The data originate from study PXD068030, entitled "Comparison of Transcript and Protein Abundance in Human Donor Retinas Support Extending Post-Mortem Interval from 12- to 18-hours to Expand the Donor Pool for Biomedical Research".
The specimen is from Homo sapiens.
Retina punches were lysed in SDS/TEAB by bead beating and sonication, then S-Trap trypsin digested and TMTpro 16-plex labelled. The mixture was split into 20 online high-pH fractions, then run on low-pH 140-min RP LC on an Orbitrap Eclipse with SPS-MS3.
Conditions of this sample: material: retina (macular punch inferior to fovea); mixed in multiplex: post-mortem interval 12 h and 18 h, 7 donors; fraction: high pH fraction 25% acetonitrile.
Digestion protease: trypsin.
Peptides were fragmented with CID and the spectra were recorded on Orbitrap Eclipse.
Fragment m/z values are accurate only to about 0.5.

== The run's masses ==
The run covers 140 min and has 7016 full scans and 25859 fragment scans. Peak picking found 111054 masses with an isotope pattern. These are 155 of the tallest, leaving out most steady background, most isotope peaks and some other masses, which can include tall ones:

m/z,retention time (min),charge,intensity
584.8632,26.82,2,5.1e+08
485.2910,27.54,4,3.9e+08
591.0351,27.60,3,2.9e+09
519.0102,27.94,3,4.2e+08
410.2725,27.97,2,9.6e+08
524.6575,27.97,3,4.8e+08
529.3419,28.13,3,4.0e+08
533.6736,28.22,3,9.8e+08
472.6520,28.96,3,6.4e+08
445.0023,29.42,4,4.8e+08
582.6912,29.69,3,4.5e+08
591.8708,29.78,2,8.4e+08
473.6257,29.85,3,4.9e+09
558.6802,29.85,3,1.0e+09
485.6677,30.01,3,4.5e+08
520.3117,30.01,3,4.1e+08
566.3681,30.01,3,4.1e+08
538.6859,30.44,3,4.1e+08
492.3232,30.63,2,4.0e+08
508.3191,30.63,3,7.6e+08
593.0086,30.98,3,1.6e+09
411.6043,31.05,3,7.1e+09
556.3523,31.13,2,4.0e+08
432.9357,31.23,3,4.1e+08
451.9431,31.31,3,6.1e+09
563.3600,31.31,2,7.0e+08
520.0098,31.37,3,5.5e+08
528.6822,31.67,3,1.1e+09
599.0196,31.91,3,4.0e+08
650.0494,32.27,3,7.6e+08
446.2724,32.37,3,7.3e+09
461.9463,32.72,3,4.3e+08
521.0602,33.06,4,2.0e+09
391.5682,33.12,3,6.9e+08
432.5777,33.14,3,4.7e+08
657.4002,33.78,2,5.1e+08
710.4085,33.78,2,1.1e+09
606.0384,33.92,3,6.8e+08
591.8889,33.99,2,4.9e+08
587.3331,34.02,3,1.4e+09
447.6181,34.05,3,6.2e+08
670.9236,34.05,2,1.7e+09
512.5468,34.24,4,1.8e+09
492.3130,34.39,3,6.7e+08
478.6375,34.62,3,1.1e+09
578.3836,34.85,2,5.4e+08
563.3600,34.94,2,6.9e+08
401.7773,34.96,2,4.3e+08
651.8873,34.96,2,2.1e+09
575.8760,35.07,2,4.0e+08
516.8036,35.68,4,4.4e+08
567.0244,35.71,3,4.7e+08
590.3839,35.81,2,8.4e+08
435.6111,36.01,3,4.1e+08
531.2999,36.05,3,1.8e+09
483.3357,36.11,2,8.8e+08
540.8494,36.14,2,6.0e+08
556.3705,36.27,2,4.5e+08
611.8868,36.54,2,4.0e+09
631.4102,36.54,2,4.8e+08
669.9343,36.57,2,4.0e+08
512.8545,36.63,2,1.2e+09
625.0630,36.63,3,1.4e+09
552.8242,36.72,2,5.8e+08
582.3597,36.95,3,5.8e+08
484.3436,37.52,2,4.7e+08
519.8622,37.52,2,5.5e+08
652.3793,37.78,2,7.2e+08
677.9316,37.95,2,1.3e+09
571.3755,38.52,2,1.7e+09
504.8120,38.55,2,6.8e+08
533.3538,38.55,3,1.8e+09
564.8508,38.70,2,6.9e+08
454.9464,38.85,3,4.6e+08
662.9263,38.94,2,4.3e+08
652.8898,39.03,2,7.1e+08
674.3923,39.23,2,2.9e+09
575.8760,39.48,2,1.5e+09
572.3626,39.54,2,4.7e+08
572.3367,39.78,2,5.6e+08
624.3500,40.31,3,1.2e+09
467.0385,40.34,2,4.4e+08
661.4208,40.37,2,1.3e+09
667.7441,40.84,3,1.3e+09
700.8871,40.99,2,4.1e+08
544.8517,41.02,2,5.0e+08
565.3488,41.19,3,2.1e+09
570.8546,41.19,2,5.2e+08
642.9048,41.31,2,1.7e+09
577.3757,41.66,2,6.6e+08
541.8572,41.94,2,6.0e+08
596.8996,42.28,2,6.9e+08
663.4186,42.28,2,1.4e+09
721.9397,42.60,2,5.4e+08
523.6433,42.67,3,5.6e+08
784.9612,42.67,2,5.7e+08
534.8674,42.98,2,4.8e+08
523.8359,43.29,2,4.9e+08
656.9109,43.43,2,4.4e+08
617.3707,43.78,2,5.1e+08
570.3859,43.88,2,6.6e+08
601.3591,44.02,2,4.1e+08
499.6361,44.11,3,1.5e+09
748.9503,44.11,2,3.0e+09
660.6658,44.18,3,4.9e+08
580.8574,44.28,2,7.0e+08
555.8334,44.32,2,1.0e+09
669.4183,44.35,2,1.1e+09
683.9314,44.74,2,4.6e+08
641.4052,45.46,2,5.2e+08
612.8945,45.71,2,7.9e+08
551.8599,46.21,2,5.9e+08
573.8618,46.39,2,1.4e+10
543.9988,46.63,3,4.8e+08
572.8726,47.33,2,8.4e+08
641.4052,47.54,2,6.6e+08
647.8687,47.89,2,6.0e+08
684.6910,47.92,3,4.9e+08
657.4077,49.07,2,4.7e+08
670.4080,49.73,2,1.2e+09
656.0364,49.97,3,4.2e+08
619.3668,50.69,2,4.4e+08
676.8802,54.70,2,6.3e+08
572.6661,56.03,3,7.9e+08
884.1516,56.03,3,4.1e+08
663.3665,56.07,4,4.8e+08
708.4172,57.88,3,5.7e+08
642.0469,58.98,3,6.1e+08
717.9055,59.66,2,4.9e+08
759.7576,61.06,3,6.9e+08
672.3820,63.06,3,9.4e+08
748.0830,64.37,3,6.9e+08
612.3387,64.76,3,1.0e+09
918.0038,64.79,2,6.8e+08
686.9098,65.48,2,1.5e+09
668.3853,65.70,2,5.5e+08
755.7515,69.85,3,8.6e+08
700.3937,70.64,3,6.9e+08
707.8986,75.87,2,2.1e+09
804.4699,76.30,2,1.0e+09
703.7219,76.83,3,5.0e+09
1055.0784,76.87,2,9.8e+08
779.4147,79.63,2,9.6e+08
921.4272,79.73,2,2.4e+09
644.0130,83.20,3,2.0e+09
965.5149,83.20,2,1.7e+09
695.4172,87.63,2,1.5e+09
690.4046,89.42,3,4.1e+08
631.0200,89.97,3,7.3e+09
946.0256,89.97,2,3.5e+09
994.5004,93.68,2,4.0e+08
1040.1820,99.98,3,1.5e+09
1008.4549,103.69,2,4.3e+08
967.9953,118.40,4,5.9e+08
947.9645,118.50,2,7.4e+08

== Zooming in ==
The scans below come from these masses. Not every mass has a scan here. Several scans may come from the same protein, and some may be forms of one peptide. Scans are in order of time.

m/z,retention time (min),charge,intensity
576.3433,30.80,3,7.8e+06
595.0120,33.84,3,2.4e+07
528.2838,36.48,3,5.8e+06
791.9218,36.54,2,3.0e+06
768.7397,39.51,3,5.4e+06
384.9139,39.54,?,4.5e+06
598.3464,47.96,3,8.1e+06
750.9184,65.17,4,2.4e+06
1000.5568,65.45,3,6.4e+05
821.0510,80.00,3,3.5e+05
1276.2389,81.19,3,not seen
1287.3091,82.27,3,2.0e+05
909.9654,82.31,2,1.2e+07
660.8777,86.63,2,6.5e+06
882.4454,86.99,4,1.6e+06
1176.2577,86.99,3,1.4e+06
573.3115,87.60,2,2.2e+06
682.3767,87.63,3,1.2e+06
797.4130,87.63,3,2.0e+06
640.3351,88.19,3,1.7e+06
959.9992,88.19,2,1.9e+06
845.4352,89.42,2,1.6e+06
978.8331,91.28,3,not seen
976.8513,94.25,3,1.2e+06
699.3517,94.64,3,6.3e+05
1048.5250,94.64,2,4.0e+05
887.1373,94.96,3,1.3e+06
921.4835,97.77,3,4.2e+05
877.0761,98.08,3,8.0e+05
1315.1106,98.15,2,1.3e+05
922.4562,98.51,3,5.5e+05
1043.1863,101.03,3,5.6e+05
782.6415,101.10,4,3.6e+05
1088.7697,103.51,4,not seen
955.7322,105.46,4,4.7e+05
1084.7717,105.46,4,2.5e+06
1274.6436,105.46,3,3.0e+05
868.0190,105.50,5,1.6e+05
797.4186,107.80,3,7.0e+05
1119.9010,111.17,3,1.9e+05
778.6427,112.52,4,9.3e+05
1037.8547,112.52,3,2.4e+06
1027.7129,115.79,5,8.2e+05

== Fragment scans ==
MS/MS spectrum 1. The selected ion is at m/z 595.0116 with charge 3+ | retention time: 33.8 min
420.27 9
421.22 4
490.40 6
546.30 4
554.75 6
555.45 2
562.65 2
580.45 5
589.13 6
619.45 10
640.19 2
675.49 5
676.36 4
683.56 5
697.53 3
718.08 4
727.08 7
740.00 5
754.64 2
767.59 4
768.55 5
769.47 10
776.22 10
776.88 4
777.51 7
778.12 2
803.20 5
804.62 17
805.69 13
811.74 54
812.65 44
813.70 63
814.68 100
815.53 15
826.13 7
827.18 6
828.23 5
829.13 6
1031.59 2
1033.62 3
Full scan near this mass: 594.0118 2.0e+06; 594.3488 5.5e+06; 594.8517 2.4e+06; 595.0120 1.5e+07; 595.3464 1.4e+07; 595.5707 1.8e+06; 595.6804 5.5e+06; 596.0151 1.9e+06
Peptide call: [+304.2071]-LK[+304.2071]EEENTVGR (probable, 90%)
Fragment assignments: 546.30 y5, 619.45 b5++, 675.49 y6, 683.56 y9++, 727.08 b7++, 776.22 b8++, 804.62 y7 or b9++

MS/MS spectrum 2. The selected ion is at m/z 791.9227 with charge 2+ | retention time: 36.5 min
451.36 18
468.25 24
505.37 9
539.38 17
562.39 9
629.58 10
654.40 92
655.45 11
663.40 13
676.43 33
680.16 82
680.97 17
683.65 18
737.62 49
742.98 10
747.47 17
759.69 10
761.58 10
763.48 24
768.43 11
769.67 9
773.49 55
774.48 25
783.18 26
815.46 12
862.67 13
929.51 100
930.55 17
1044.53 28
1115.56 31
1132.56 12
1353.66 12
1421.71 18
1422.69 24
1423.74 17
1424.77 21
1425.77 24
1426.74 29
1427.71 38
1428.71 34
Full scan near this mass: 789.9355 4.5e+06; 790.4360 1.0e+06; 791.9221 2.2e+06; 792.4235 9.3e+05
Peptide call: [+304.2071]-YAN[+0.9840]NSNYK[+304.2071] (probable, 95%)
Fragment assignments: 451.36 y1, 468.25 b1, 539.38 b2, 654.40 b3, 655.45 b3 13C, 768.43 b4, 783.18 prec-H2O++, 815.46 y4, 929.51 y5, 930.55 y5 13C, 1044.53 y6, 1115.56 y7, 1132.56 b7

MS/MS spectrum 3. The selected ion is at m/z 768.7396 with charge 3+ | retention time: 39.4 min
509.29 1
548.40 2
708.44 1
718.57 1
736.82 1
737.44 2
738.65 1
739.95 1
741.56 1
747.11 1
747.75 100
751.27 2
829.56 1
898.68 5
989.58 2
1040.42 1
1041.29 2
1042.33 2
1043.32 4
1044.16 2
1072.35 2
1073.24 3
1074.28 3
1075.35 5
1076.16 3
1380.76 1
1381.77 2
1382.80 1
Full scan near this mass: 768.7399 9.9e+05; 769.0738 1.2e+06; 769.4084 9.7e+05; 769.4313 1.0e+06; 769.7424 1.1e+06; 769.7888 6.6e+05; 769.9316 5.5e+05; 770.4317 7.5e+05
Peptide call: unknown

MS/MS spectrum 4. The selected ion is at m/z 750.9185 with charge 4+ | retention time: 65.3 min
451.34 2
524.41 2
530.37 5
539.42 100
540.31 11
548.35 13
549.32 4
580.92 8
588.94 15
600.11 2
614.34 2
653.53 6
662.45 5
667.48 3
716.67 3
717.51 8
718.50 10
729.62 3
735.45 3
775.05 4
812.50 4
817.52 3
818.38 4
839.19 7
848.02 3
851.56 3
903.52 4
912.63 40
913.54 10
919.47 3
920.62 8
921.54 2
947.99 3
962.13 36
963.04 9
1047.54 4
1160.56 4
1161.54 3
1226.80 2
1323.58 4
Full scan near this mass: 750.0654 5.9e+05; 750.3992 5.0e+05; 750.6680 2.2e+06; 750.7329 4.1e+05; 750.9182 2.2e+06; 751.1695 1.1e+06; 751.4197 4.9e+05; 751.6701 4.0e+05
Peptide call: [+304.2071]-NEELEQLYQDQEVPK[+304.2071]PK[+304.2071] selected as M+1 (secure, 99%)
Fragment assignments: 451.34 y1, 539.42 y4++, 548.35 y2, 549.32 y2 13C, 580.92 b7++, 588.94 y5++, 662.45 b8++, 717.51 b9-H2O++ or y7++, 848.02 b11++, 903.52 b12-H2O++, 912.63 b12++, 919.47 b5, 920.62 y10++, 962.13 b13++, 1047.54 b6, 1160.56 b7, 1161.54 b7 13C, 1323.58 b8

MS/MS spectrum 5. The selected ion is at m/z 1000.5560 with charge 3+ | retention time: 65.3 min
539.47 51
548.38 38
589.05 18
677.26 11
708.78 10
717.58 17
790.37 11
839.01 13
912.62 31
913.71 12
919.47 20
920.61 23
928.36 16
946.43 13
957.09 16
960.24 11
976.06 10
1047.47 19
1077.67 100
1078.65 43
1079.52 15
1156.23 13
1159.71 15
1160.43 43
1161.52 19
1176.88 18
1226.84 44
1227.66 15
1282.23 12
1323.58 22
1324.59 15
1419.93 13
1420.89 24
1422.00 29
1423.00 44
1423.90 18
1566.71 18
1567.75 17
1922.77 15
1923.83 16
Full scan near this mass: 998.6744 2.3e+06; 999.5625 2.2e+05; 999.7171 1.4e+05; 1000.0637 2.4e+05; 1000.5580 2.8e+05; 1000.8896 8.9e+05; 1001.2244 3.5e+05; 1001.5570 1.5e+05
Peptide call: [+304.2071]-NEELEQLYQDQEVPK[+304.2071]PK[+304.2071] (secure, 99%)
Fragment assignments: 539.47 y4++, 548.38 y2, 589.05 y5++, 677.26 b3, 717.58 y7++ or b9-H2O++, 790.37 b4, 839.01 y9++ or b11-H2O++, 912.62 b12++, 919.47 b5, 920.61 y10++, 1047.47 b6, 1077.67 y4, 1078.65 y4 13C, 1159.71 y5-NH3, 1160.43 b7, 1161.52 b7 13C, 1176.88 y5, 1226.84 y15++ or b15++, 1282.23 y16-H2O++, 1323.58 b8, 1324.59 b8 13C, 1566.71 b10, 1567.75 b10 13C, 1922.77 b13, 1923.83 b13 13C

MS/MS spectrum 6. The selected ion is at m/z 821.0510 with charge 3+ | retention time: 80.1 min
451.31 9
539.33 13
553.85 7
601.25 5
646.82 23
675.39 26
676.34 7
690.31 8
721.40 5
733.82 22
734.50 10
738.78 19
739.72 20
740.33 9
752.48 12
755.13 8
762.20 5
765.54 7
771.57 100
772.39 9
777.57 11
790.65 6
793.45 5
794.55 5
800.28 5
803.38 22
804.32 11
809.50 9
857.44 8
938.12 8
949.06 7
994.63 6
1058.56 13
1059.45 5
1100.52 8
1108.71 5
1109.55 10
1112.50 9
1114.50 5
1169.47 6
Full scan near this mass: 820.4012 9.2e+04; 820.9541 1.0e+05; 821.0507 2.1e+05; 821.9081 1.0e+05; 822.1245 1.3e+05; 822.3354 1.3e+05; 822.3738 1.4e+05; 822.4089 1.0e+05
Peptide call: [+304.2071]-HGC[+57.0215]DATC[+57.0215]WGPGPGGC[+57.0215]LQTLL (secure, 99%)
Fragment assignments: 553.85 b7++, 646.82 b8++, 675.39 b9++, 752.48 b11++, 938.12 b15++, 994.63 b16++, 1058.56 b17++, 1112.50 y11, 1169.47 y12

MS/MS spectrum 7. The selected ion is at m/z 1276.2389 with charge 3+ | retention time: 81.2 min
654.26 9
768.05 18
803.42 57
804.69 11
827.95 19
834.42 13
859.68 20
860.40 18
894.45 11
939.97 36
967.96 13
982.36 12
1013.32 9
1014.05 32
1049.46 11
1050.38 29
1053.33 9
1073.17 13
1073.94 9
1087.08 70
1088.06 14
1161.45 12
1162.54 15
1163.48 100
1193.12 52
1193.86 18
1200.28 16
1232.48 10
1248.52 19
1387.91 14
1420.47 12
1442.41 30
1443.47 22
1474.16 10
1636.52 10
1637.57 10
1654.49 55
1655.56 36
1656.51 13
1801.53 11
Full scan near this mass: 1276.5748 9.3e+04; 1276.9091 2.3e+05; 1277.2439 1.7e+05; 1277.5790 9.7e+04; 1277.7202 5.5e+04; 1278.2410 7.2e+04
Peptide call: [+304.2071]-QTFTGHESDINAIC[+57.0215]FFPN[+0.9840]GNAFATGSDDATC[+57.0215]R (probable, 85%)
Fragment assignments: 654.26 b9++, 768.05 b11++, 803.42 b12++, 827.95 y16++, 859.68 b13++, 939.97 b14++, 982.36 y9, 1013.32 b15++, 1049.46 y29+++, 1053.33 y10, 1087.08 b16++, 1193.12 b18++, 1200.28 y11, 1387.91 b22++, 1420.47 b10, 1442.41 y14, 1443.47 y14 13C, 1474.16 b24++, 1636.52 y16-H2O, 1637.57 y16-H2O 13C, 1654.49 y16, 1655.56 y16 13C, 1801.53 y17

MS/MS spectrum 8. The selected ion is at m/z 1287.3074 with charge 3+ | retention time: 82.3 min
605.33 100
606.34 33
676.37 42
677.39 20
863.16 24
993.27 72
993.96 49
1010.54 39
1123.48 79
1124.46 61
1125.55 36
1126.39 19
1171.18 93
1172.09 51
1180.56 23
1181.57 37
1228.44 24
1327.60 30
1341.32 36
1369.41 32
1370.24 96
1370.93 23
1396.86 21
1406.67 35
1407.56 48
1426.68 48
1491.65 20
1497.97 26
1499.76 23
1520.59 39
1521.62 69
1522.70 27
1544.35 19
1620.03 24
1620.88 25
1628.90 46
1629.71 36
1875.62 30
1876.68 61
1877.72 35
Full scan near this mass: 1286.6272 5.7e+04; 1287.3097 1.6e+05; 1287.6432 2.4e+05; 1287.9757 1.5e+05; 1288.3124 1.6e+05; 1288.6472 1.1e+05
Peptide call: [+304.2071]-NSSAQAFLGPENPEEPYLDGINYNC[+57.0215]VAPGK[+304.2071] (probable, 90%)
Fragment assignments: 605.33 y3, 606.34 y3 13C, 676.37 y4, 677.39 y4 13C, 863.16 y13++, 993.27 y15++, 1010.54 b7, 1123.48 b8, 1124.46 b8 13C, 1180.56 b9, 1369.41 y22++, 1406.67 b11, 1520.59 b12

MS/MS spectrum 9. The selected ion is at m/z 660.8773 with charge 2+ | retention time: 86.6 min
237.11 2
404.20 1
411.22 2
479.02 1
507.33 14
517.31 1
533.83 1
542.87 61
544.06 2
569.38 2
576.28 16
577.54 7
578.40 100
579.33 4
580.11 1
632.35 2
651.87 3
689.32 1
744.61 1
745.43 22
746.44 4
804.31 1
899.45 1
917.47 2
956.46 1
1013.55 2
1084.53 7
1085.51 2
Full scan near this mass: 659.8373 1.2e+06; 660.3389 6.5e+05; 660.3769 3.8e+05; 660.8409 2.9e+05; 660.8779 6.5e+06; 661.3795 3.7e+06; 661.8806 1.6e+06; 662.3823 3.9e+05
Peptide call: [+304.2071]-VIDLPGGGAAF (secure, 99%)
Fragment assignments: 237.11 y2, 517.31 b2, 576.28 y7, 632.35 b3, 651.87 prec-H2O++, 745.43 b4, 746.44 b4 13C, 1013.55 b8, 1084.53 b9, 1085.51 b9 13C

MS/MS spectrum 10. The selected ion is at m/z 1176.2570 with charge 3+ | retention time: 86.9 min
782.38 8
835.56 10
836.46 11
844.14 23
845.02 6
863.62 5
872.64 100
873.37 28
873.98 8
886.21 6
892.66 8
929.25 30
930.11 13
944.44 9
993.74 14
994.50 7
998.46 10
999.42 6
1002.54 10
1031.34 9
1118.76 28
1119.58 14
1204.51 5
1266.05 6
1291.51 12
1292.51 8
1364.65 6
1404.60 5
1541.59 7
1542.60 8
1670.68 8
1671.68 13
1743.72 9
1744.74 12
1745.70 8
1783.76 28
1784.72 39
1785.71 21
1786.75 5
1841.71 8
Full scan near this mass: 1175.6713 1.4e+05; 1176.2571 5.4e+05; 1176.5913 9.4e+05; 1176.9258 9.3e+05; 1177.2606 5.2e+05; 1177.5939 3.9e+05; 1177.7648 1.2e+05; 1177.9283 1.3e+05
Peptide call: [+304.2071]-ISENSYSLDDLEIGPGQLSSSTFDSEK[+304.2071] (probable, 90%)
Fragment assignments: 782.38 y4, 844.14 y13++, 872.64 y14++, 892.66 b13++, 929.25 y5 or y15++, 993.74 y16++, 998.46 b6, 999.42 b6 13C, 1118.76 b18++, 1204.51 y8, 1291.51 y9, 1292.51 y9 13C, 1404.60 y10, 1541.59 b11, 1542.60 b11 13C, 1670.68 b12, 1743.72 y14, 1783.76 b13, 1784.72 b13 13C

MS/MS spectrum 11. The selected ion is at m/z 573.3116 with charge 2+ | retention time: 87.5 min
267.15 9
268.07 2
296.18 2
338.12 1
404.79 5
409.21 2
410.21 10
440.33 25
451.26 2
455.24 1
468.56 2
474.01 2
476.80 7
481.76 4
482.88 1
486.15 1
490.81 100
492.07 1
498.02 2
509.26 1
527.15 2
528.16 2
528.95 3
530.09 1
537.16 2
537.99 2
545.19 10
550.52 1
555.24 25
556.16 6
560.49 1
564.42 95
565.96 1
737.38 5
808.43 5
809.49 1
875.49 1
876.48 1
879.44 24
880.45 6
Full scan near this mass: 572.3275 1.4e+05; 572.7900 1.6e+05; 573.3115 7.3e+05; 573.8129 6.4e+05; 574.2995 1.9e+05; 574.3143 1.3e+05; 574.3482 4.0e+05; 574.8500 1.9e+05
Peptide call: [+304.2071]-GDLFAATF (secure, 99%)
Fragment assignments: 267.15 y2, 564.42 prec-H2O++, 737.38 b4, 808.43 b5, 809.49 b5 13C, 879.44 b6, 880.45 b6 13C

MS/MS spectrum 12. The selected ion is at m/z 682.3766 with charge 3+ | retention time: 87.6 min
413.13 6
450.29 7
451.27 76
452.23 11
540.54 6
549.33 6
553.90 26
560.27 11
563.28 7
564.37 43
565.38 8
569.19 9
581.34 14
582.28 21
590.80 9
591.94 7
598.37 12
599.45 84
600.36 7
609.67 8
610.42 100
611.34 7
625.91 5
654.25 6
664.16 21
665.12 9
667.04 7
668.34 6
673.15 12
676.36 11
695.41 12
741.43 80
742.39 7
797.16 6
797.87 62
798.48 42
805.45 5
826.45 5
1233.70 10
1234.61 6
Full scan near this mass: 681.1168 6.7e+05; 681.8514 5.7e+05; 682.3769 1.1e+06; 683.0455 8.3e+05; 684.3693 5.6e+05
Peptide call: [+304.2071]-IEEDSEVLMMIK[+304.2071] (probable, 90%)
Fragment assignments: 451.27 y1, 452.23 y1 13C, 553.90 b7++, 564.37 y2, 565.38 y2 13C, 610.42 b8++, 667.04 b9-H2O++, 695.41 y3, 741.43 b10++, 797.87 b11++, 805.45 y11-H2O++, 826.45 y4

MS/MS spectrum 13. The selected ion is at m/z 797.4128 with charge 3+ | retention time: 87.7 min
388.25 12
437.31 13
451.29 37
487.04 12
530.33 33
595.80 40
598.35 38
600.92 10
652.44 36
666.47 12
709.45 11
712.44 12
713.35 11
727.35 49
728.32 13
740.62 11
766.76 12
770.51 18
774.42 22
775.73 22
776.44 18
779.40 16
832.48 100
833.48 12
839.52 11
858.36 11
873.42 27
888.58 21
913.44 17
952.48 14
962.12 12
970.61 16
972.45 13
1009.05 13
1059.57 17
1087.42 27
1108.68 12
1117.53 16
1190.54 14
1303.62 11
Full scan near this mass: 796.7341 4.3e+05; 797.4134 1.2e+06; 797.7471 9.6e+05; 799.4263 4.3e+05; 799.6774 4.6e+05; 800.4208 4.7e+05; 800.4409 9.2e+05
Peptide call: [+304.2071]-EVLQVGEMIDNMEM[+15.9949]K[+304.2071] (secure, 99%)
Fragment assignments: 451.29 y1, 530.33 b7++, 595.80 b8++, 598.35 y2, 600.92 y7++, 652.44 b9++, 666.47 y8++, 727.35 y3, 728.32 y3 13C, 766.76 b11++, 774.42 b4, 832.48 b12++, 858.36 y4, 913.44 b6-NH3, 970.61 b14++ or y14-NH3++, 972.45 y5, 1059.57 b7, 1087.42 y6, 1190.54 b8, 1303.62 b9

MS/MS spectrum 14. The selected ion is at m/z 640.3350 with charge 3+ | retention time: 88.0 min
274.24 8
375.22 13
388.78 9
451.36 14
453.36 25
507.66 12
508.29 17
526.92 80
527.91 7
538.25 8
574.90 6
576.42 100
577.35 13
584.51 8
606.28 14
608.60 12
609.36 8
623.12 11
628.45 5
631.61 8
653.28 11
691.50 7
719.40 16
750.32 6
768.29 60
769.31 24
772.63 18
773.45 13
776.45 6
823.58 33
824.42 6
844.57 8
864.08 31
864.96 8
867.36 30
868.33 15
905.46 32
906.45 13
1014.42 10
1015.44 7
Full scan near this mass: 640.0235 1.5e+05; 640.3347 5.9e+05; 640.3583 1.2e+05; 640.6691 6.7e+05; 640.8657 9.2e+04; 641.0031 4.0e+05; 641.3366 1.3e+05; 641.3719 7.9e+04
Peptide call: [+304.2071]-GLMLGEFVDDYTVR (secure, 99%)
Fragment assignments: 274.24 y2, 375.22 y3, 388.78 b5++, 453.36 b6++, 507.66 y8++, 526.92 b7++, 538.25 y4, 576.42 b8++, 606.28 b3, 653.28 y5, 719.40 b4, 750.32 y6-H2O, 768.29 y6, 769.31 y6 13C, 776.45 b5, 823.58 b12++, 864.08 b13-H2O++, 867.36 y7, 868.33 y7 13C, 905.46 b6, 906.45 b6 13C, 1014.42 y8, 1015.44 y8 13C

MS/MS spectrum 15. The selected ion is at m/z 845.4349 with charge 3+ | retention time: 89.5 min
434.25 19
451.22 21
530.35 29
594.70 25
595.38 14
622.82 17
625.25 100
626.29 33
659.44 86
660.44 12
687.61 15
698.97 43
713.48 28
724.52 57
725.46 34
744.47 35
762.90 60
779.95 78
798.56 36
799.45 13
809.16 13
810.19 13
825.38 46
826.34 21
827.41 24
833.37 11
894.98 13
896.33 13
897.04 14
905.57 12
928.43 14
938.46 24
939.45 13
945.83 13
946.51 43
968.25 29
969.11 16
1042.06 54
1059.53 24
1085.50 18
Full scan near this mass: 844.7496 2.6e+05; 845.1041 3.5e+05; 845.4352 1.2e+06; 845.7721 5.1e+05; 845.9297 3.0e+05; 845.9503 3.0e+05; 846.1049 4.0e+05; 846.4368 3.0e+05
Peptide call: [+304.2071]-EPSQSLLEEMFLTVPESHR selected as M+1 (secure, 99%)
Fragment assignments: 434.25 b1, 625.25 y5, 626.29 y5 13C, 659.44 b9++, 724.52 y6 or b10++, 798.56 b11++, 825.38 y7, 826.34 y7 13C, 833.37 b5, 905.57 b13++, 928.43 b6-H2O, 938.46 y8, 939.45 y8 13C, 946.51 b6, 1059.53 b7, 1085.50 y9

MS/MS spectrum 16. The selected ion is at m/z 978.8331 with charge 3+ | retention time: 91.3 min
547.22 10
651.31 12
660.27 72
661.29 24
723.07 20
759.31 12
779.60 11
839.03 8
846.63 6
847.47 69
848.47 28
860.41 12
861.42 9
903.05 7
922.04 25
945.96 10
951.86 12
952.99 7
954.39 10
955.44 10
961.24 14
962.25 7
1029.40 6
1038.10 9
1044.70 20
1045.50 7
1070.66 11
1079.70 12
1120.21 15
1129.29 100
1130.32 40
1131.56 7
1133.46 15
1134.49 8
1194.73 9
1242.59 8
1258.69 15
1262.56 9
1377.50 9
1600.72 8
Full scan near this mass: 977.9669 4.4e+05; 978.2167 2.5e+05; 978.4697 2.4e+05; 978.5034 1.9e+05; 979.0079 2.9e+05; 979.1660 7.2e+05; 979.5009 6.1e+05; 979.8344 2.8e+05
Peptide call: [+304.2071]-AFGAPVPSVQWLDEDGTTVLQDER (secure, 99%)
Fragment assignments: 547.22 y4, 651.31 b4, 660.27 y5, 661.29 y5 13C, 723.07 b11++, 759.31 y6, 779.60 b12++, 839.03 y14++, 847.47 b6, 848.47 b6 13C, 860.41 y7, 903.05 y15++, 1038.10 b17++, 1044.70 y18++, 1079.70 b18-H2O++, 1129.29 b19-H2O++, 1133.46 y10, 1134.49 y10 13C, 1194.73 b20++, 1258.69 b10, 1262.56 y11, 1377.50 y12

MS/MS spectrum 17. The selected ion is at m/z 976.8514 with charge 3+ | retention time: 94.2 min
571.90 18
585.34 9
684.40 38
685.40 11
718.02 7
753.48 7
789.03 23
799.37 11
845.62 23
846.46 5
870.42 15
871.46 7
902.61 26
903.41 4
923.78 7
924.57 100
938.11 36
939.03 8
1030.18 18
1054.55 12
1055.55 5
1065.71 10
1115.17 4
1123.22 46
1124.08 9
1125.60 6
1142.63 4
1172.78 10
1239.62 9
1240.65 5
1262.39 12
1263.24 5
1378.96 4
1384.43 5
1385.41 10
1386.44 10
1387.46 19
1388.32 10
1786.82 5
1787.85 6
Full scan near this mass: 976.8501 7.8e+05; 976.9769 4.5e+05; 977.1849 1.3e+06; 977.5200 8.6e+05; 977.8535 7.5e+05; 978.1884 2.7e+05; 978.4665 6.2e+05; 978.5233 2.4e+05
Peptide call: [+304.2071]-TPAARPEDYEAALNAALADVPELAR (secure, 99%)
Fragment assignments: 571.90 b8++, 585.34 y5, 684.40 y6, 685.40 y6 13C, 718.02 b10++, 753.48 b11++, 789.03 b12++, 799.37 y7, 845.62 b13++, 870.42 y8, 871.46 y8 13C, 902.61 b14++, 938.11 b15++, 1030.18 b17++, 1054.55 y10, 1065.71 b18++, 1123.22 b19++, 1125.60 y11, 1172.78 b20++, 1239.62 y12, 1240.65 y12 13C, 1262.39 y24++

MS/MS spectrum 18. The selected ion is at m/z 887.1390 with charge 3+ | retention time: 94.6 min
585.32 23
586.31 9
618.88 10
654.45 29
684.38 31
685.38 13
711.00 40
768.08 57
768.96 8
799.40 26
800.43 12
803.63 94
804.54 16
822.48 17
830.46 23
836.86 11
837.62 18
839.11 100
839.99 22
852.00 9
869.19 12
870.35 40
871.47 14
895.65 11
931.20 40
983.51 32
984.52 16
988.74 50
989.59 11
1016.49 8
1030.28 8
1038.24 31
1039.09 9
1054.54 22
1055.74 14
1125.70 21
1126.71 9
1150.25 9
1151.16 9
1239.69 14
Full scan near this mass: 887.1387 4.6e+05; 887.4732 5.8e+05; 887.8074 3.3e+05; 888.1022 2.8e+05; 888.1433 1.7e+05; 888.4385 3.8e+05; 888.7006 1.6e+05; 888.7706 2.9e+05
Compared with scan 17, this peptide measures about 269.14 Da lighter. The peaks in common include scan 17's y5, y6, y7, y8, y10, y11 and y12. Moved by the same mass, divided by the ion's charge: that scan's b11++ to 618.88 (b8++ here), b12++ to 654.45 (b9++ here), b13++ to 711.00 (b10++ here), b14++ to 768.08 (b11++ here), b15++ to 803.63 (b12++ here).
Peptide call: [+304.2071]-ARPEDYEAALNAALADVPELAR (secure, 99%)
Fragment assignments: 585.32 y5, 586.31 y5 13C, 618.88 b8++, 654.45 b9++, 684.38 y6, 685.38 y6 13C, 711.00 b10++, 768.08 b11++, 799.40 y7, 800.43 y7 13C, 803.63 b12++, 839.11 b13++, 870.35 y8, 871.47 y8 13C, 895.65 b14++, 931.20 b15++, 983.51 y9, 984.52 y9 13C, 988.74 b16++, 1016.49 y19++, 1038.24 b17++, 1054.54 y10, 1125.70 y11, 1126.71 y11 13C, 1239.69 y12

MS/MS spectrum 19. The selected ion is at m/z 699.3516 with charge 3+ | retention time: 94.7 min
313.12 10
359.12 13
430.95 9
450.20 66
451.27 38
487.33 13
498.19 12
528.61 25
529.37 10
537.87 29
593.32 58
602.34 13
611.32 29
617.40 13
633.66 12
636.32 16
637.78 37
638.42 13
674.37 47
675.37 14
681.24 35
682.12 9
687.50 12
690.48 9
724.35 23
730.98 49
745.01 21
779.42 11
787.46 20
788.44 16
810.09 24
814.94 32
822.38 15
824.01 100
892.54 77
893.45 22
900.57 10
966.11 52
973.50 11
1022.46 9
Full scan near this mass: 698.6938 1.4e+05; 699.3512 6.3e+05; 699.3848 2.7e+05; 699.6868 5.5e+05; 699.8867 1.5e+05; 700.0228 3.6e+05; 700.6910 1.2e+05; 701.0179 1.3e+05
Peptide call: [+304.2071]-ALGAQDLTEAEGWHFF (secure, 99%)
Fragment assignments: 313.12 y2, 430.95 b6++, 450.20 y3, 537.87 b8++, 593.32 b9-H2O++, 602.34 b9++, 617.40 b4, 636.32 y4, 637.78 b10++, 730.98 b12++, 814.94 b13-H2O++, 822.38 y6, 824.01 b13++, 892.54 b14++, 893.45 y7, 966.11 b15++, 973.50 b7, 1022.46 y8

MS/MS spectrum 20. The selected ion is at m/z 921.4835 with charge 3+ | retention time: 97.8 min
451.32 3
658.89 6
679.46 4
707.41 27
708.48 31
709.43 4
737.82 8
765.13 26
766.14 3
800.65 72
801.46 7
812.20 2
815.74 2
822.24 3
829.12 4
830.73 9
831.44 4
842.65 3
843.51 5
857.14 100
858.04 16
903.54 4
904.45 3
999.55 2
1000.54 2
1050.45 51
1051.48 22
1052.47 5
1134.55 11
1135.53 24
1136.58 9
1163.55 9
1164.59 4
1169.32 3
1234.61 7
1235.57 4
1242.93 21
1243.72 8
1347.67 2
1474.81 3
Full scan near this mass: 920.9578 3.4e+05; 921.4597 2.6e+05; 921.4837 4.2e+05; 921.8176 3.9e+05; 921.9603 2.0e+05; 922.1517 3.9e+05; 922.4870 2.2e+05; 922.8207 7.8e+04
Peptide call: [+304.2071]-SVHPYEVAEVIALPVEQGNFPY (probable, 90%)
Fragment assignments: 658.89 b9++, 707.41 b4-H2O or y6-H2O, 708.48 b10++, 765.13 b11++, 800.65 b12++, 857.14 b13++, 999.55 b6-H2O, 1050.45 y9, 1051.48 y9 13C, 1163.55 y10, 1164.59 y10 13C, 1169.32 b19++, 1234.61 y11, 1235.57 y11 13C, 1242.93 b20++, 1347.67 y12

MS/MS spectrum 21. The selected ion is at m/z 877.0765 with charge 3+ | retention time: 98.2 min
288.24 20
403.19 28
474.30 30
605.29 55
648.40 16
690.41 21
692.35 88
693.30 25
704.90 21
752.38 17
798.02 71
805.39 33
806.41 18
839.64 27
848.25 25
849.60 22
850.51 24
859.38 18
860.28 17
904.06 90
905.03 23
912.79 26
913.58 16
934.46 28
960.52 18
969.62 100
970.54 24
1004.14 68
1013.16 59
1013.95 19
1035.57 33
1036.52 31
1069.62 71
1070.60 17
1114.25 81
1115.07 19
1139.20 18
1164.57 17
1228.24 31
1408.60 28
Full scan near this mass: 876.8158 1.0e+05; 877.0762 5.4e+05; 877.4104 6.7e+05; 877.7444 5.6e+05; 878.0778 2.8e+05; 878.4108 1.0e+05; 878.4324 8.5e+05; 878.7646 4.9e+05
Peptide call: [+304.2071]-QAWC[+57.0215]WQDEWTELSMADIR (secure, 99%)
Fragment assignments: 288.24 y2, 403.19 y3, 474.30 y4, 605.29 y5, 690.41 b3, 692.35 y6, 693.30 y6 13C, 704.90 b8++, 798.02 b9++, 805.39 y7, 806.41 y7 13C, 839.64 b10-H2O++, 848.25 b10++, 850.51 b4, 904.06 b11-H2O++, 912.79 b11++, 934.46 y8, 960.52 b12-H2O++, 969.62 b12++, 1004.14 b13-H2O++, 1013.16 b13++, 1035.57 y9, 1069.62 b14-H2O++, 1114.25 b15++, 1164.57 b6, 1228.24 b17++, 1408.60 b8

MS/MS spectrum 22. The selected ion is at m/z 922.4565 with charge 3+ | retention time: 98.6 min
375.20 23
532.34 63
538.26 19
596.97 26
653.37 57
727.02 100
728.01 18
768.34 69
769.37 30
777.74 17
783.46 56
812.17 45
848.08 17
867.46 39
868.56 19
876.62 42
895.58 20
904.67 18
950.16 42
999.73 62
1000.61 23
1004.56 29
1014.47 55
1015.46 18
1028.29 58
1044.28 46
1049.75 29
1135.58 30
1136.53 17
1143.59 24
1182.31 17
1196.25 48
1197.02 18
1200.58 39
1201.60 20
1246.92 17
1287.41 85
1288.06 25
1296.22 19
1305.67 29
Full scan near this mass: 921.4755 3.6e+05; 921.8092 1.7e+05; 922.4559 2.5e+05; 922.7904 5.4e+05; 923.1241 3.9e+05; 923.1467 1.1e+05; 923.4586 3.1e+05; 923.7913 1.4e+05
Against scan 14, the neutral mass is about 846.36 Da heavier. Shared peaks include that scan's y3, y4, y5, y6, y7 and y8. Shifted by that mass, divided by the ion's charge: that scan's b5++ to 812.17 (b13++ here), b6++ to 876.62 (b14++ here), b7++ to 950.16 (b15++ here), b8++ to 999.73 (b16++ here), b12++ to 1246.92 (b20++ here).
Peptide call: [+304.2071]-AGVPM[+15.9949]EVMGLM[+15.9949]LGEFVDDYTVR (probable, 90%); [+304.2071]-AGVPMEVM[+15.9949]GLM[+15.9949]LGEFVDDYTVR (outside chance, 5%)
The fragments leave the site open.
Fragment assignments (top candidate): 375.20 y3, 532.34 b3, 538.26 y4, 596.97 b9++, 653.37 y5, 727.02 b11++, 768.34 y6, 769.37 y6 13C, 783.46 b12++, 812.17 b13++, 867.46 y7, 868.56 y7 13C, 876.62 b14++, 950.16 b15++, 999.73 b16++, 1004.56 b7, 1014.47 y8, 1015.46 y8 13C, 1135.58 b8, 1136.53 b8 13C, 1143.59 y9, 1196.25 b19++, 1200.58 y10, 1201.60 y10 13C, 1246.92 b20++, 1287.41 b21-H2O++, 1296.22 b21++, 1305.67 b10

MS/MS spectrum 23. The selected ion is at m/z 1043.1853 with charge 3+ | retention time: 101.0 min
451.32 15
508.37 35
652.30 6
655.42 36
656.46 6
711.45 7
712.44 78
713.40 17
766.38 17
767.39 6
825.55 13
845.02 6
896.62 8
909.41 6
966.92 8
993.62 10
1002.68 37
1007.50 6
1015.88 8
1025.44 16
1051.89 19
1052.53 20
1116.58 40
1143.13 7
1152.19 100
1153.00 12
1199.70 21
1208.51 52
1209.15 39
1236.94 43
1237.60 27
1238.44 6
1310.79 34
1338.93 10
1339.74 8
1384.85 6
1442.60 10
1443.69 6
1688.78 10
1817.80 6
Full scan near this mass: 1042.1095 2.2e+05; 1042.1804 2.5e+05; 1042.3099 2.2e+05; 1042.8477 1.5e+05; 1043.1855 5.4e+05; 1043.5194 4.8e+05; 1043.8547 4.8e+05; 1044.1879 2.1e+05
Peptide call: [+304.2071]-EFANPTDDTFM[+15.9949]VEDAVEAIGFGK[+304.2071] (secure, 99%)
Fragment assignments: 451.32 y1, 508.37 y2, 652.30 b3, 655.42 y3, 656.46 y3 13C, 711.45 y11-H2O++, 712.44 y4, 713.40 y4 13C, 766.38 b4, 767.39 b4 13C, 825.55 y5, 845.02 b12++, 896.62 y6, 909.41 b13++, 966.92 b14++, 993.62 b15-H2O++, 1002.68 b15++, 1007.50 y7-H2O, 1015.88 y16-H2O++, 1025.44 y16++ or y7, 1051.89 b16++, 1116.58 b17++, 1143.13 b18-H2O++, 1152.19 b18++, 1199.70 b19-H2O++, 1208.51 b19++, 1236.94 b20++, 1310.79 y10 or b21++, 1338.93 b22++ or y22-H2O++, 1442.60 b10, 1443.69 b10 13C, 1688.78 b12, 1817.80 b13

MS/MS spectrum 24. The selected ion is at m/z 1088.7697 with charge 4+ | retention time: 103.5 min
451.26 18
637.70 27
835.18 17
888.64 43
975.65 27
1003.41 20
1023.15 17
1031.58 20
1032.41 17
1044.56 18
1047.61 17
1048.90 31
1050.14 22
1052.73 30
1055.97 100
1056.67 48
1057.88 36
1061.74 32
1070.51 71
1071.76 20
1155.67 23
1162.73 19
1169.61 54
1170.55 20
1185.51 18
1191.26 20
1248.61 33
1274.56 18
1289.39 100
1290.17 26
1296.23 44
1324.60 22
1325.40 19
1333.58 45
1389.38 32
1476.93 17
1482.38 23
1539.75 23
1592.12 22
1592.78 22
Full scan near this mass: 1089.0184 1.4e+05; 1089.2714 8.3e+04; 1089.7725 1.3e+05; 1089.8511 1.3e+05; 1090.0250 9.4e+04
Peptide call: [+304.2071]-DYC[+57.0215]GTM[+15.9949]IIDGEEAPVAYTLDDTK[+304.2071]PEGNYAAIMGF (probable, 85%)
Fragment assignments: 451.26 b5++, 888.64 b13++, 1155.67 y18++, 1169.61 y11, 1170.55 y11 13C, 1191.26 y19++, 1274.56 b8, 1289.39 y21++, 1324.60 y22++, 1389.38 y23++, 1482.38 y25++, 1539.75 y26++, 1592.12 b23++

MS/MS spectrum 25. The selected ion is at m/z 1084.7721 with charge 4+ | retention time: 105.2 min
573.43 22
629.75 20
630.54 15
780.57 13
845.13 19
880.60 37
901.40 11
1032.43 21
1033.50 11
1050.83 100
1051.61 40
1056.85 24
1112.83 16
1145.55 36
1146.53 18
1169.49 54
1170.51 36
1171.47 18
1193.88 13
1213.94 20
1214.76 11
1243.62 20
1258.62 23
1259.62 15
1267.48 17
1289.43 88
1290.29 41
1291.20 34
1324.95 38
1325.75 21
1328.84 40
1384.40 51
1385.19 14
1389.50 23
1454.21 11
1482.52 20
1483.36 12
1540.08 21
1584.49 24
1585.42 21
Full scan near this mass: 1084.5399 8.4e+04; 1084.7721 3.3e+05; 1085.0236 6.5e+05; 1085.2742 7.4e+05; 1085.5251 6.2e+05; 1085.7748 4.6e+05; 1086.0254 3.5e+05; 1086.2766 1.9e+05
Relative to scan 24, the neutral mass is about 15.99 Da lighter. The peaks in common include scan 24's y11, y21++, y22++, y23++, y25++ and y26++. Moved by the same mass, divided by the ion's charge: that scan's b8 to 1258.62, b13++ to 880.60, b23++ to 1584.49.
Peptide call: [+304.2071]-DYC[+57.0215]GTMIIDGEEAPVAYTLDDTK[+304.2071]PEGNYAAIMGF (probable, 90%)
Fragment assignments: 573.43 b7++, 780.57 b11++, 845.13 b12++, 880.60 b13++, 901.40 b5, 1032.43 b6, 1033.50 b6 13C, 1145.55 b7, 1146.53 b7 13C, 1169.49 y11, 1170.51 y11 13C, 1258.62 b8, 1259.62 b8 13C, 1289.43 y21++, 1324.95 y22++, 1389.50 y23++, 1482.52 y25++, 1540.08 y26++, 1584.49 b23++

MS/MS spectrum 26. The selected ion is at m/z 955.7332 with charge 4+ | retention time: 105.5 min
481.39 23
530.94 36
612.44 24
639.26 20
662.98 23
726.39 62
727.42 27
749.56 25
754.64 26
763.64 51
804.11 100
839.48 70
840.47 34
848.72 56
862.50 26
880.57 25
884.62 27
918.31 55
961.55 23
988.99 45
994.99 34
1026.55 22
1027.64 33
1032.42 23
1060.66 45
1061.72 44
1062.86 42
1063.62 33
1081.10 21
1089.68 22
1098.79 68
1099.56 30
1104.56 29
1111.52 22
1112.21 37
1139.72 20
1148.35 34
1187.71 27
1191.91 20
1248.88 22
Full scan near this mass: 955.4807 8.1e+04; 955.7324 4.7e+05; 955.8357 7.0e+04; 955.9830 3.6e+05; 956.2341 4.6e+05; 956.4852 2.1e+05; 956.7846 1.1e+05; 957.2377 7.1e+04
Peptide call: [+304.2071]-ELSDLVVYTNSVAAQDIVDDGTTGNVLSFSETR (probable, 90%)
Fragment assignments: 481.39 b6++, 612.44 b8++, 639.26 y5, 662.98 b9++, 726.39 y6, 727.42 y6 13C, 749.56 b4, 839.48 y7, 840.47 y7 13C, 862.50 b5, 961.55 b6, 1027.64 y19++, 1060.66 b7, 1089.68 y21-H2O++, 1098.79 y21++, 1111.52 b18++, 1148.35 y22++, 1191.91 y23++, 1248.88 y24++

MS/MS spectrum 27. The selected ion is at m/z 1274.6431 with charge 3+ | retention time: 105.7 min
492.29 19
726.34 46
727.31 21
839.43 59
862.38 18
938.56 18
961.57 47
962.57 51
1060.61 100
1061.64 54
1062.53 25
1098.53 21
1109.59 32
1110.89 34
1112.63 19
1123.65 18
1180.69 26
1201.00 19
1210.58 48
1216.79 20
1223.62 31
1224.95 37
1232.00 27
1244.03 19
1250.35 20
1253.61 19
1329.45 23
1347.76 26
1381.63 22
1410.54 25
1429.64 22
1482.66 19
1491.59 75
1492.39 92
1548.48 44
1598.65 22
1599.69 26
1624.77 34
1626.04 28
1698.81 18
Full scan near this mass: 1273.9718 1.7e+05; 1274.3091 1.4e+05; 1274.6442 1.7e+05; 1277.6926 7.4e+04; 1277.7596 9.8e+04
Peptide call: [+304.2071]-ELSDLVVYTNSVAAQDIVDDGTTGNVLSFSETR selected as M+2 (probable, 85%)
Fragment assignments: 492.29 y4, 726.34 y6, 727.31 y6 13C, 839.43 y7, 862.38 b5, 938.56 y8, 961.57 b6, 1060.61 b7, 1061.64 b7 13C, 1098.53 y21++, 1109.59 y10, 1210.58 y11, 1223.62 b8, 1491.59 b26++, 1598.65 y15, 1599.69 y15 13C, 1624.77 b12

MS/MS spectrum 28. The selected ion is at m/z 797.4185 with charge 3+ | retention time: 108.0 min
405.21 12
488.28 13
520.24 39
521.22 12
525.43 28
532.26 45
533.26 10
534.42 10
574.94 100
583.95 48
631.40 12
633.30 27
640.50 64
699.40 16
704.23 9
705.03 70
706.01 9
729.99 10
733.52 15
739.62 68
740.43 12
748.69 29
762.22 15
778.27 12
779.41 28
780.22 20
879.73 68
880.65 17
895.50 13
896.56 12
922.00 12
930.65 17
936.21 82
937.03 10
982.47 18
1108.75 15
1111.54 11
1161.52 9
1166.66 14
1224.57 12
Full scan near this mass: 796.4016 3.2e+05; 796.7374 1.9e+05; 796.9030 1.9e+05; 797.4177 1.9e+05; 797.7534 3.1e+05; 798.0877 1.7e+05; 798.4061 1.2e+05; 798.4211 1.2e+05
Peptide call: [+304.2071]-NLEYAATVLESVYIDETR (probable, 90%)
Fragment assignments: 405.21 y3, 520.24 y4, 521.22 y4 13C, 532.26 b2, 533.26 b2 13C, 534.42 b7++, 583.95 b8++, 631.40 b9-H2O++, 633.30 y5, 640.50 b9++, 705.03 b10++, 739.62 b11-H2O++ or y13-H2O++, 748.69 b11++ or y13++, 778.27 y6-H2O, 779.41 y6-NH3, 879.73 b13++, 895.50 y7 or b5, 936.21 b14++, 982.47 y8, 1108.75 b17++, 1111.54 y9, 1166.66 b8, 1224.57 y10

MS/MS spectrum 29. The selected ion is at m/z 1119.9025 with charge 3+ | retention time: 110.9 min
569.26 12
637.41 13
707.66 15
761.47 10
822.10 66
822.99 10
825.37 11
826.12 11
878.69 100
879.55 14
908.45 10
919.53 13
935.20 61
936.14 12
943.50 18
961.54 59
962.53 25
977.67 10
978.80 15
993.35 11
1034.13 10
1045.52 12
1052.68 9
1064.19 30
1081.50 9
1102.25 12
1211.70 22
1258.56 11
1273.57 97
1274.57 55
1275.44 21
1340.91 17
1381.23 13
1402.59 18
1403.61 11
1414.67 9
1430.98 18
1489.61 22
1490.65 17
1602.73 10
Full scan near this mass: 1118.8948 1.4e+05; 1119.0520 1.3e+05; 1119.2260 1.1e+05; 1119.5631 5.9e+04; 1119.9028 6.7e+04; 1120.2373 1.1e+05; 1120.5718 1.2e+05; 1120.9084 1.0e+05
Peptide call: [+304.2071]-VEEVSLPEQVDIIISEPMGYM[+15.9949]LFNER (probable, 85%)
Fragment assignments: 637.41 y10++, 761.47 b4, 822.10 b12++, 825.37 y6, 878.69 b13++, 935.20 b14++, 943.50 b6-H2O, 961.54 b6, 962.53 b6 13C, 978.80 b15++, 1034.13 b16-H2O++, 1045.52 y8, 1273.57 y10, 1274.57 y10 13C, 1340.91 b21++, 1402.59 y11, 1403.61 y11 13C, 1414.67 b10, 1489.61 y12, 1490.65 y12 13C, 1602.73 y13

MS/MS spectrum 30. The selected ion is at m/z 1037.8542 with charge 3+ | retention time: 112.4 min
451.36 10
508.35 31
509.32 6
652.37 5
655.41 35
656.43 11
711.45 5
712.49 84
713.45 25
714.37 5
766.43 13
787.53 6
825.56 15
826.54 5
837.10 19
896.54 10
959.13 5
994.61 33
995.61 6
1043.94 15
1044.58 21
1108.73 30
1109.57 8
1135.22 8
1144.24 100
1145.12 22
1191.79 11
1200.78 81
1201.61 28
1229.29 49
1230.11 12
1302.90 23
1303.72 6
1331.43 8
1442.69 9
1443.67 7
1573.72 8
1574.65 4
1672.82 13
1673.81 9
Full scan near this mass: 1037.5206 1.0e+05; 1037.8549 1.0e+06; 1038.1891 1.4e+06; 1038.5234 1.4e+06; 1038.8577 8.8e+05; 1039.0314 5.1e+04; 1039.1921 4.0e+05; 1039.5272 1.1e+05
Relative to scan 23, this peptide measures about 15.99 Da lighter. Shared peaks include that scan's b4, b10, y1, y2, y3, y4, y5 and y6. Moved by the same mass, divided by the ion's charge: that scan's b12 to 1672.82, b12++ to 837.10, b14++ to 959.13, b15++ to 994.61, b16++ to 1043.94.
Peptide call: [+304.2071]-EFANPTDDTFMVEDAVEAIGFGK[+304.2071] (secure, 99%)
Fragment assignments: 451.36 y1, 508.35 y2, 509.32 y2 13C, 652.37 b3, 655.41 y3, 656.43 y3 13C, 711.45 y11-H2O++, 712.49 y4, 713.45 y4 13C, 766.43 b4, 787.53 b11++, 825.56 y5, 837.10 b12++, 896.54 y6, 959.13 b14++, 994.61 b15++, 1043.94 b16++, 1108.73 b17++, 1135.22 b18-H2O++, 1144.24 b18++, 1191.79 b19-H2O++, 1200.78 b19++, 1229.29 b20++, 1302.90 b21++, 1331.43 b22++, 1442.69 b10, 1443.67 b10 13C, 1573.72 b11, 1574.65 b11 13C, 1672.82 b12, 1673.81 b12 13C

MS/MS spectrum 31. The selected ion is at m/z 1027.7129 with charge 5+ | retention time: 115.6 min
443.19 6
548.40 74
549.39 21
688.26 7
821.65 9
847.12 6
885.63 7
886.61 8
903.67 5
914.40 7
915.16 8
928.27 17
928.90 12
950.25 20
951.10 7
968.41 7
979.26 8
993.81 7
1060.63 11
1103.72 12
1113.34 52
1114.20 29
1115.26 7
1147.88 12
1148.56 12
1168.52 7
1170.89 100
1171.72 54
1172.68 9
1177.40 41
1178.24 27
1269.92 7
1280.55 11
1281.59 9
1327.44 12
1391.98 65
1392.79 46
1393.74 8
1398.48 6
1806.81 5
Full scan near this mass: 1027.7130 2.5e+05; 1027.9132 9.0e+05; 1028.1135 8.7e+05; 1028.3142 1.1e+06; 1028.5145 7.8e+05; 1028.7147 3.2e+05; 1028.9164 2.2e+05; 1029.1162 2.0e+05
Peptide call: [+304.2071]-ITVEEALAHPYLEQYYDPTDEPVAEEPFTFAMELDDLPK[+304.2071] (probable, 90%)
Fragment assignments: 548.40 y2, 549.39 y2 13C, 821.65 b12++, 914.40 y13++, 950.25 b14++, 979.26 y14++, 1060.63 b7, 1103.72 a8, 1113.34 b16++, 1170.89 b17++, 1177.40 y18++, 1269.92 b19++, 1327.44 b20++, 1391.98 b21++, 1398.48 y22++

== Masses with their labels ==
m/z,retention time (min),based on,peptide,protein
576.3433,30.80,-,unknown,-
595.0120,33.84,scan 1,[+304.2071]-LK[+304.2071]EEENTVGR,FN3K
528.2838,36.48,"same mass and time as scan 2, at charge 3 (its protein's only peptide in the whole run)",[+304.2071]-YAN[+0.9840]NSNYK[+304.2071],MAGOHB (or a close relative) (rests on one peptide)
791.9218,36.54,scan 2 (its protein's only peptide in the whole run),[+304.2071]-YAN[+0.9840]NSNYK[+304.2071],MAGOHB (or a close relative) (rests on one peptide)
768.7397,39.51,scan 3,unknown,-
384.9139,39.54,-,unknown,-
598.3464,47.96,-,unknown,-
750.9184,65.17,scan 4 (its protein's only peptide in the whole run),[+304.2071]-NEELEQLYQDQEVPK[+304.2071]PK[+304.2071] selected as M+1,PNPO (rests on one peptide)
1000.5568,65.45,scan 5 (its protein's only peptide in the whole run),[+304.2071]-NEELEQLYQDQEVPK[+304.2071]PK[+304.2071],PNPO (rests on one peptide)
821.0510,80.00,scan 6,[+304.2071]-HGC[+57.0215]DATC[+57.0215]WGPGPGGC[+57.0215]LQTLL,ANKFY1
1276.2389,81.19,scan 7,[+304.2071]-QTFTGHESDINAIC[+57.0215]FFPN[+0.9840]GNAFATGSDDATC[+57.0215]R,GNB1
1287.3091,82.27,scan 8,[+304.2071]-NSSAQAFLGPENPEEPYLDGINYNC[+57.0215]VAPGK[+304.2071],SMC1A
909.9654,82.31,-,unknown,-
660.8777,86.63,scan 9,[+304.2071]-VIDLPGGGAAF,FN3K
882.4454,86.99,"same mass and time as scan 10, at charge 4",[+304.2071]-ISENSYSLDDLEIGPGQLSSSTFDSEK[+304.2071],LIMA1
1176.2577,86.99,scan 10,[+304.2071]-ISENSYSLDDLEIGPGQLSSSTFDSEK[+304.2071],LIMA1
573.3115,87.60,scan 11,[+304.2071]-GDLFAATF,ANKFY1
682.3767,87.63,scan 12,[+304.2071]-IEEDSEVLMMIK[+304.2071],CUTA
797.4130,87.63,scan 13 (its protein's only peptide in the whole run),[+304.2071]-EVLQVGEMIDNMEM[+15.9949]K[+304.2071],RGS9BP (rests on one peptide)
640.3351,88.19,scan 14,[+304.2071]-GLMLGEFVDDYTVR,PSMD14
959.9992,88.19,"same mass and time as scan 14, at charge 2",[+304.2071]-GLMLGEFVDDYTVR,PSMD14
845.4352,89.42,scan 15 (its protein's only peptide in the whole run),[+304.2071]-EPSQSLLEEMFLTVPESHR selected as M+1,CDR2 (rests on one peptide)
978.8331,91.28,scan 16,[+304.2071]-AFGAPVPSVQWLDEDGTTVLQDER,L1CAM
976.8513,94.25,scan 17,[+304.2071]-TPAARPEDYEAALNAALADVPELAR,GBE1
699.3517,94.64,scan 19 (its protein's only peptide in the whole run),[+304.2071]-ALGAQDLTEAEGWHFF,SAT2 (rests on one peptide)
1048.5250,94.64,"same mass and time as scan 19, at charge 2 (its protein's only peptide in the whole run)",[+304.2071]-ALGAQDLTEAEGWHFF,SAT2 (rests on one peptide)
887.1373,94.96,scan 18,[+304.2071]-ARPEDYEAALNAALADVPELAR,GBE1
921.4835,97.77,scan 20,[+304.2071]-SVHPYEVAEVIALPVEQGNFPY,CUTA
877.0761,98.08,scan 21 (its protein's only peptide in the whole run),[+304.2071]-QAWC[+57.0215]WQDEWTELSMADIR,PITPNM1 (rests on one peptide)
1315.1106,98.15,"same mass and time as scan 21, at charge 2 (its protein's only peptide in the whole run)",[+304.2071]-QAWC[+57.0215]WQDEWTELSMADIR,PITPNM1 (rests on one peptide)
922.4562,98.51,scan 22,[+304.2071]-AGVPM[+15.9949]EVMGLM[+15.9949]LGEFVDDYTVR (site uncertain),PSMD14
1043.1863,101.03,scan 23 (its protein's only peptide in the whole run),[+304.2071]-EFANPTDDTFM[+15.9949]VEDAVEAIGFGK[+304.2071],SVOP (rests on one peptide)
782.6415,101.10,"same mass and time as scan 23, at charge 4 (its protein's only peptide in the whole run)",[+304.2071]-EFANPTDDTFM[+15.9949]VEDAVEAIGFGK[+304.2071],SVOP (rests on one peptide)
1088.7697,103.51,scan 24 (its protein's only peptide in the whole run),[+304.2071]-DYC[+57.0215]GTM[+15.9949]IIDGEEAPVAYTLDDTK[+304.2071]PEGNYAAIMGF,MAOB (rests on one peptide)
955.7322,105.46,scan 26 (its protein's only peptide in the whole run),[+304.2071]-ELSDLVVYTNSVAAQDIVDDGTTGNVLSFSETR,PLCH1 (rests on one peptide)
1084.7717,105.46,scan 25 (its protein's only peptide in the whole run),[+304.2071]-DYC[+57.0215]GTMIIDGEEAPVAYTLDDTK[+304.2071]PEGNYAAIMGF,MAOB (rests on one peptide)
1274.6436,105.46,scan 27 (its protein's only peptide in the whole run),[+304.2071]-ELSDLVVYTNSVAAQDIVDDGTTGNVLSFSETR selected as M+2,PLCH1 (rests on one peptide)
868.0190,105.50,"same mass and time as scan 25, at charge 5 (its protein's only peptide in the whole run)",[+304.2071]-DYC[+57.0215]GTMIIDGEEAPVAYTLDDTK[+304.2071]PEGNYAAIMGF,MAOB (rests on one peptide)
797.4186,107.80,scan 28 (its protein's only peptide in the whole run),[+304.2071]-NLEYAATVLESVYIDETR,PDE1C (rests on one peptide)
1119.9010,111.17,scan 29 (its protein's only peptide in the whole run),[+304.2071]-VEEVSLPEQVDIIISEPMGYM[+15.9949]LFNER,CARM1 (rests on one peptide)
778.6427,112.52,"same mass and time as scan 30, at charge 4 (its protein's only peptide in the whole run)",[+304.2071]-EFANPTDDTFMVEDAVEAIGFGK[+304.2071],SVOP (rests on one peptide)
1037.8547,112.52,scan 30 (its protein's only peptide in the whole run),[+304.2071]-EFANPTDDTFMVEDAVEAIGFGK[+304.2071],SVOP (rests on one peptide)
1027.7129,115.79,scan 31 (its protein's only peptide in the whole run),[+304.2071]-ITVEEALAHPYLEQYYDPTDEPVAEEPFTFAMELDDLPK[+304.2071],MAPK3 (rests on one peptide)

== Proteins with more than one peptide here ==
- Scans 1 and 9: 2 peptides of Fructosamine-3-kinase (FN3K, Q9H479). These scans cover residues 76-86 and 121-130 of its 309 residues.
- Scans 6 and 11: 2 peptides of Rabankyrin-5 (ANKFY1, Q9P2R3). These scans cover residues 300-307 and 710-729 of its 1169 residues.
- Scans 12 and 20: 2 peptides of Protein CutA (CUTA, O60888). These scans cover residues 113-124 and 139-160 of its 179 residues.
- Scans 14 and 22: 2 peptides of 26S proteasome non-ATPase regulatory subunit 14 (PSMD14, O00487). These scans cover residues 47-68 of its 310 residues.
- Scans 17 and 18: 2 peptides of 1,4-alpha-glucan-branching enzyme (GBE1, Q04446). These scans cover residues 6-30 of its 702 residues.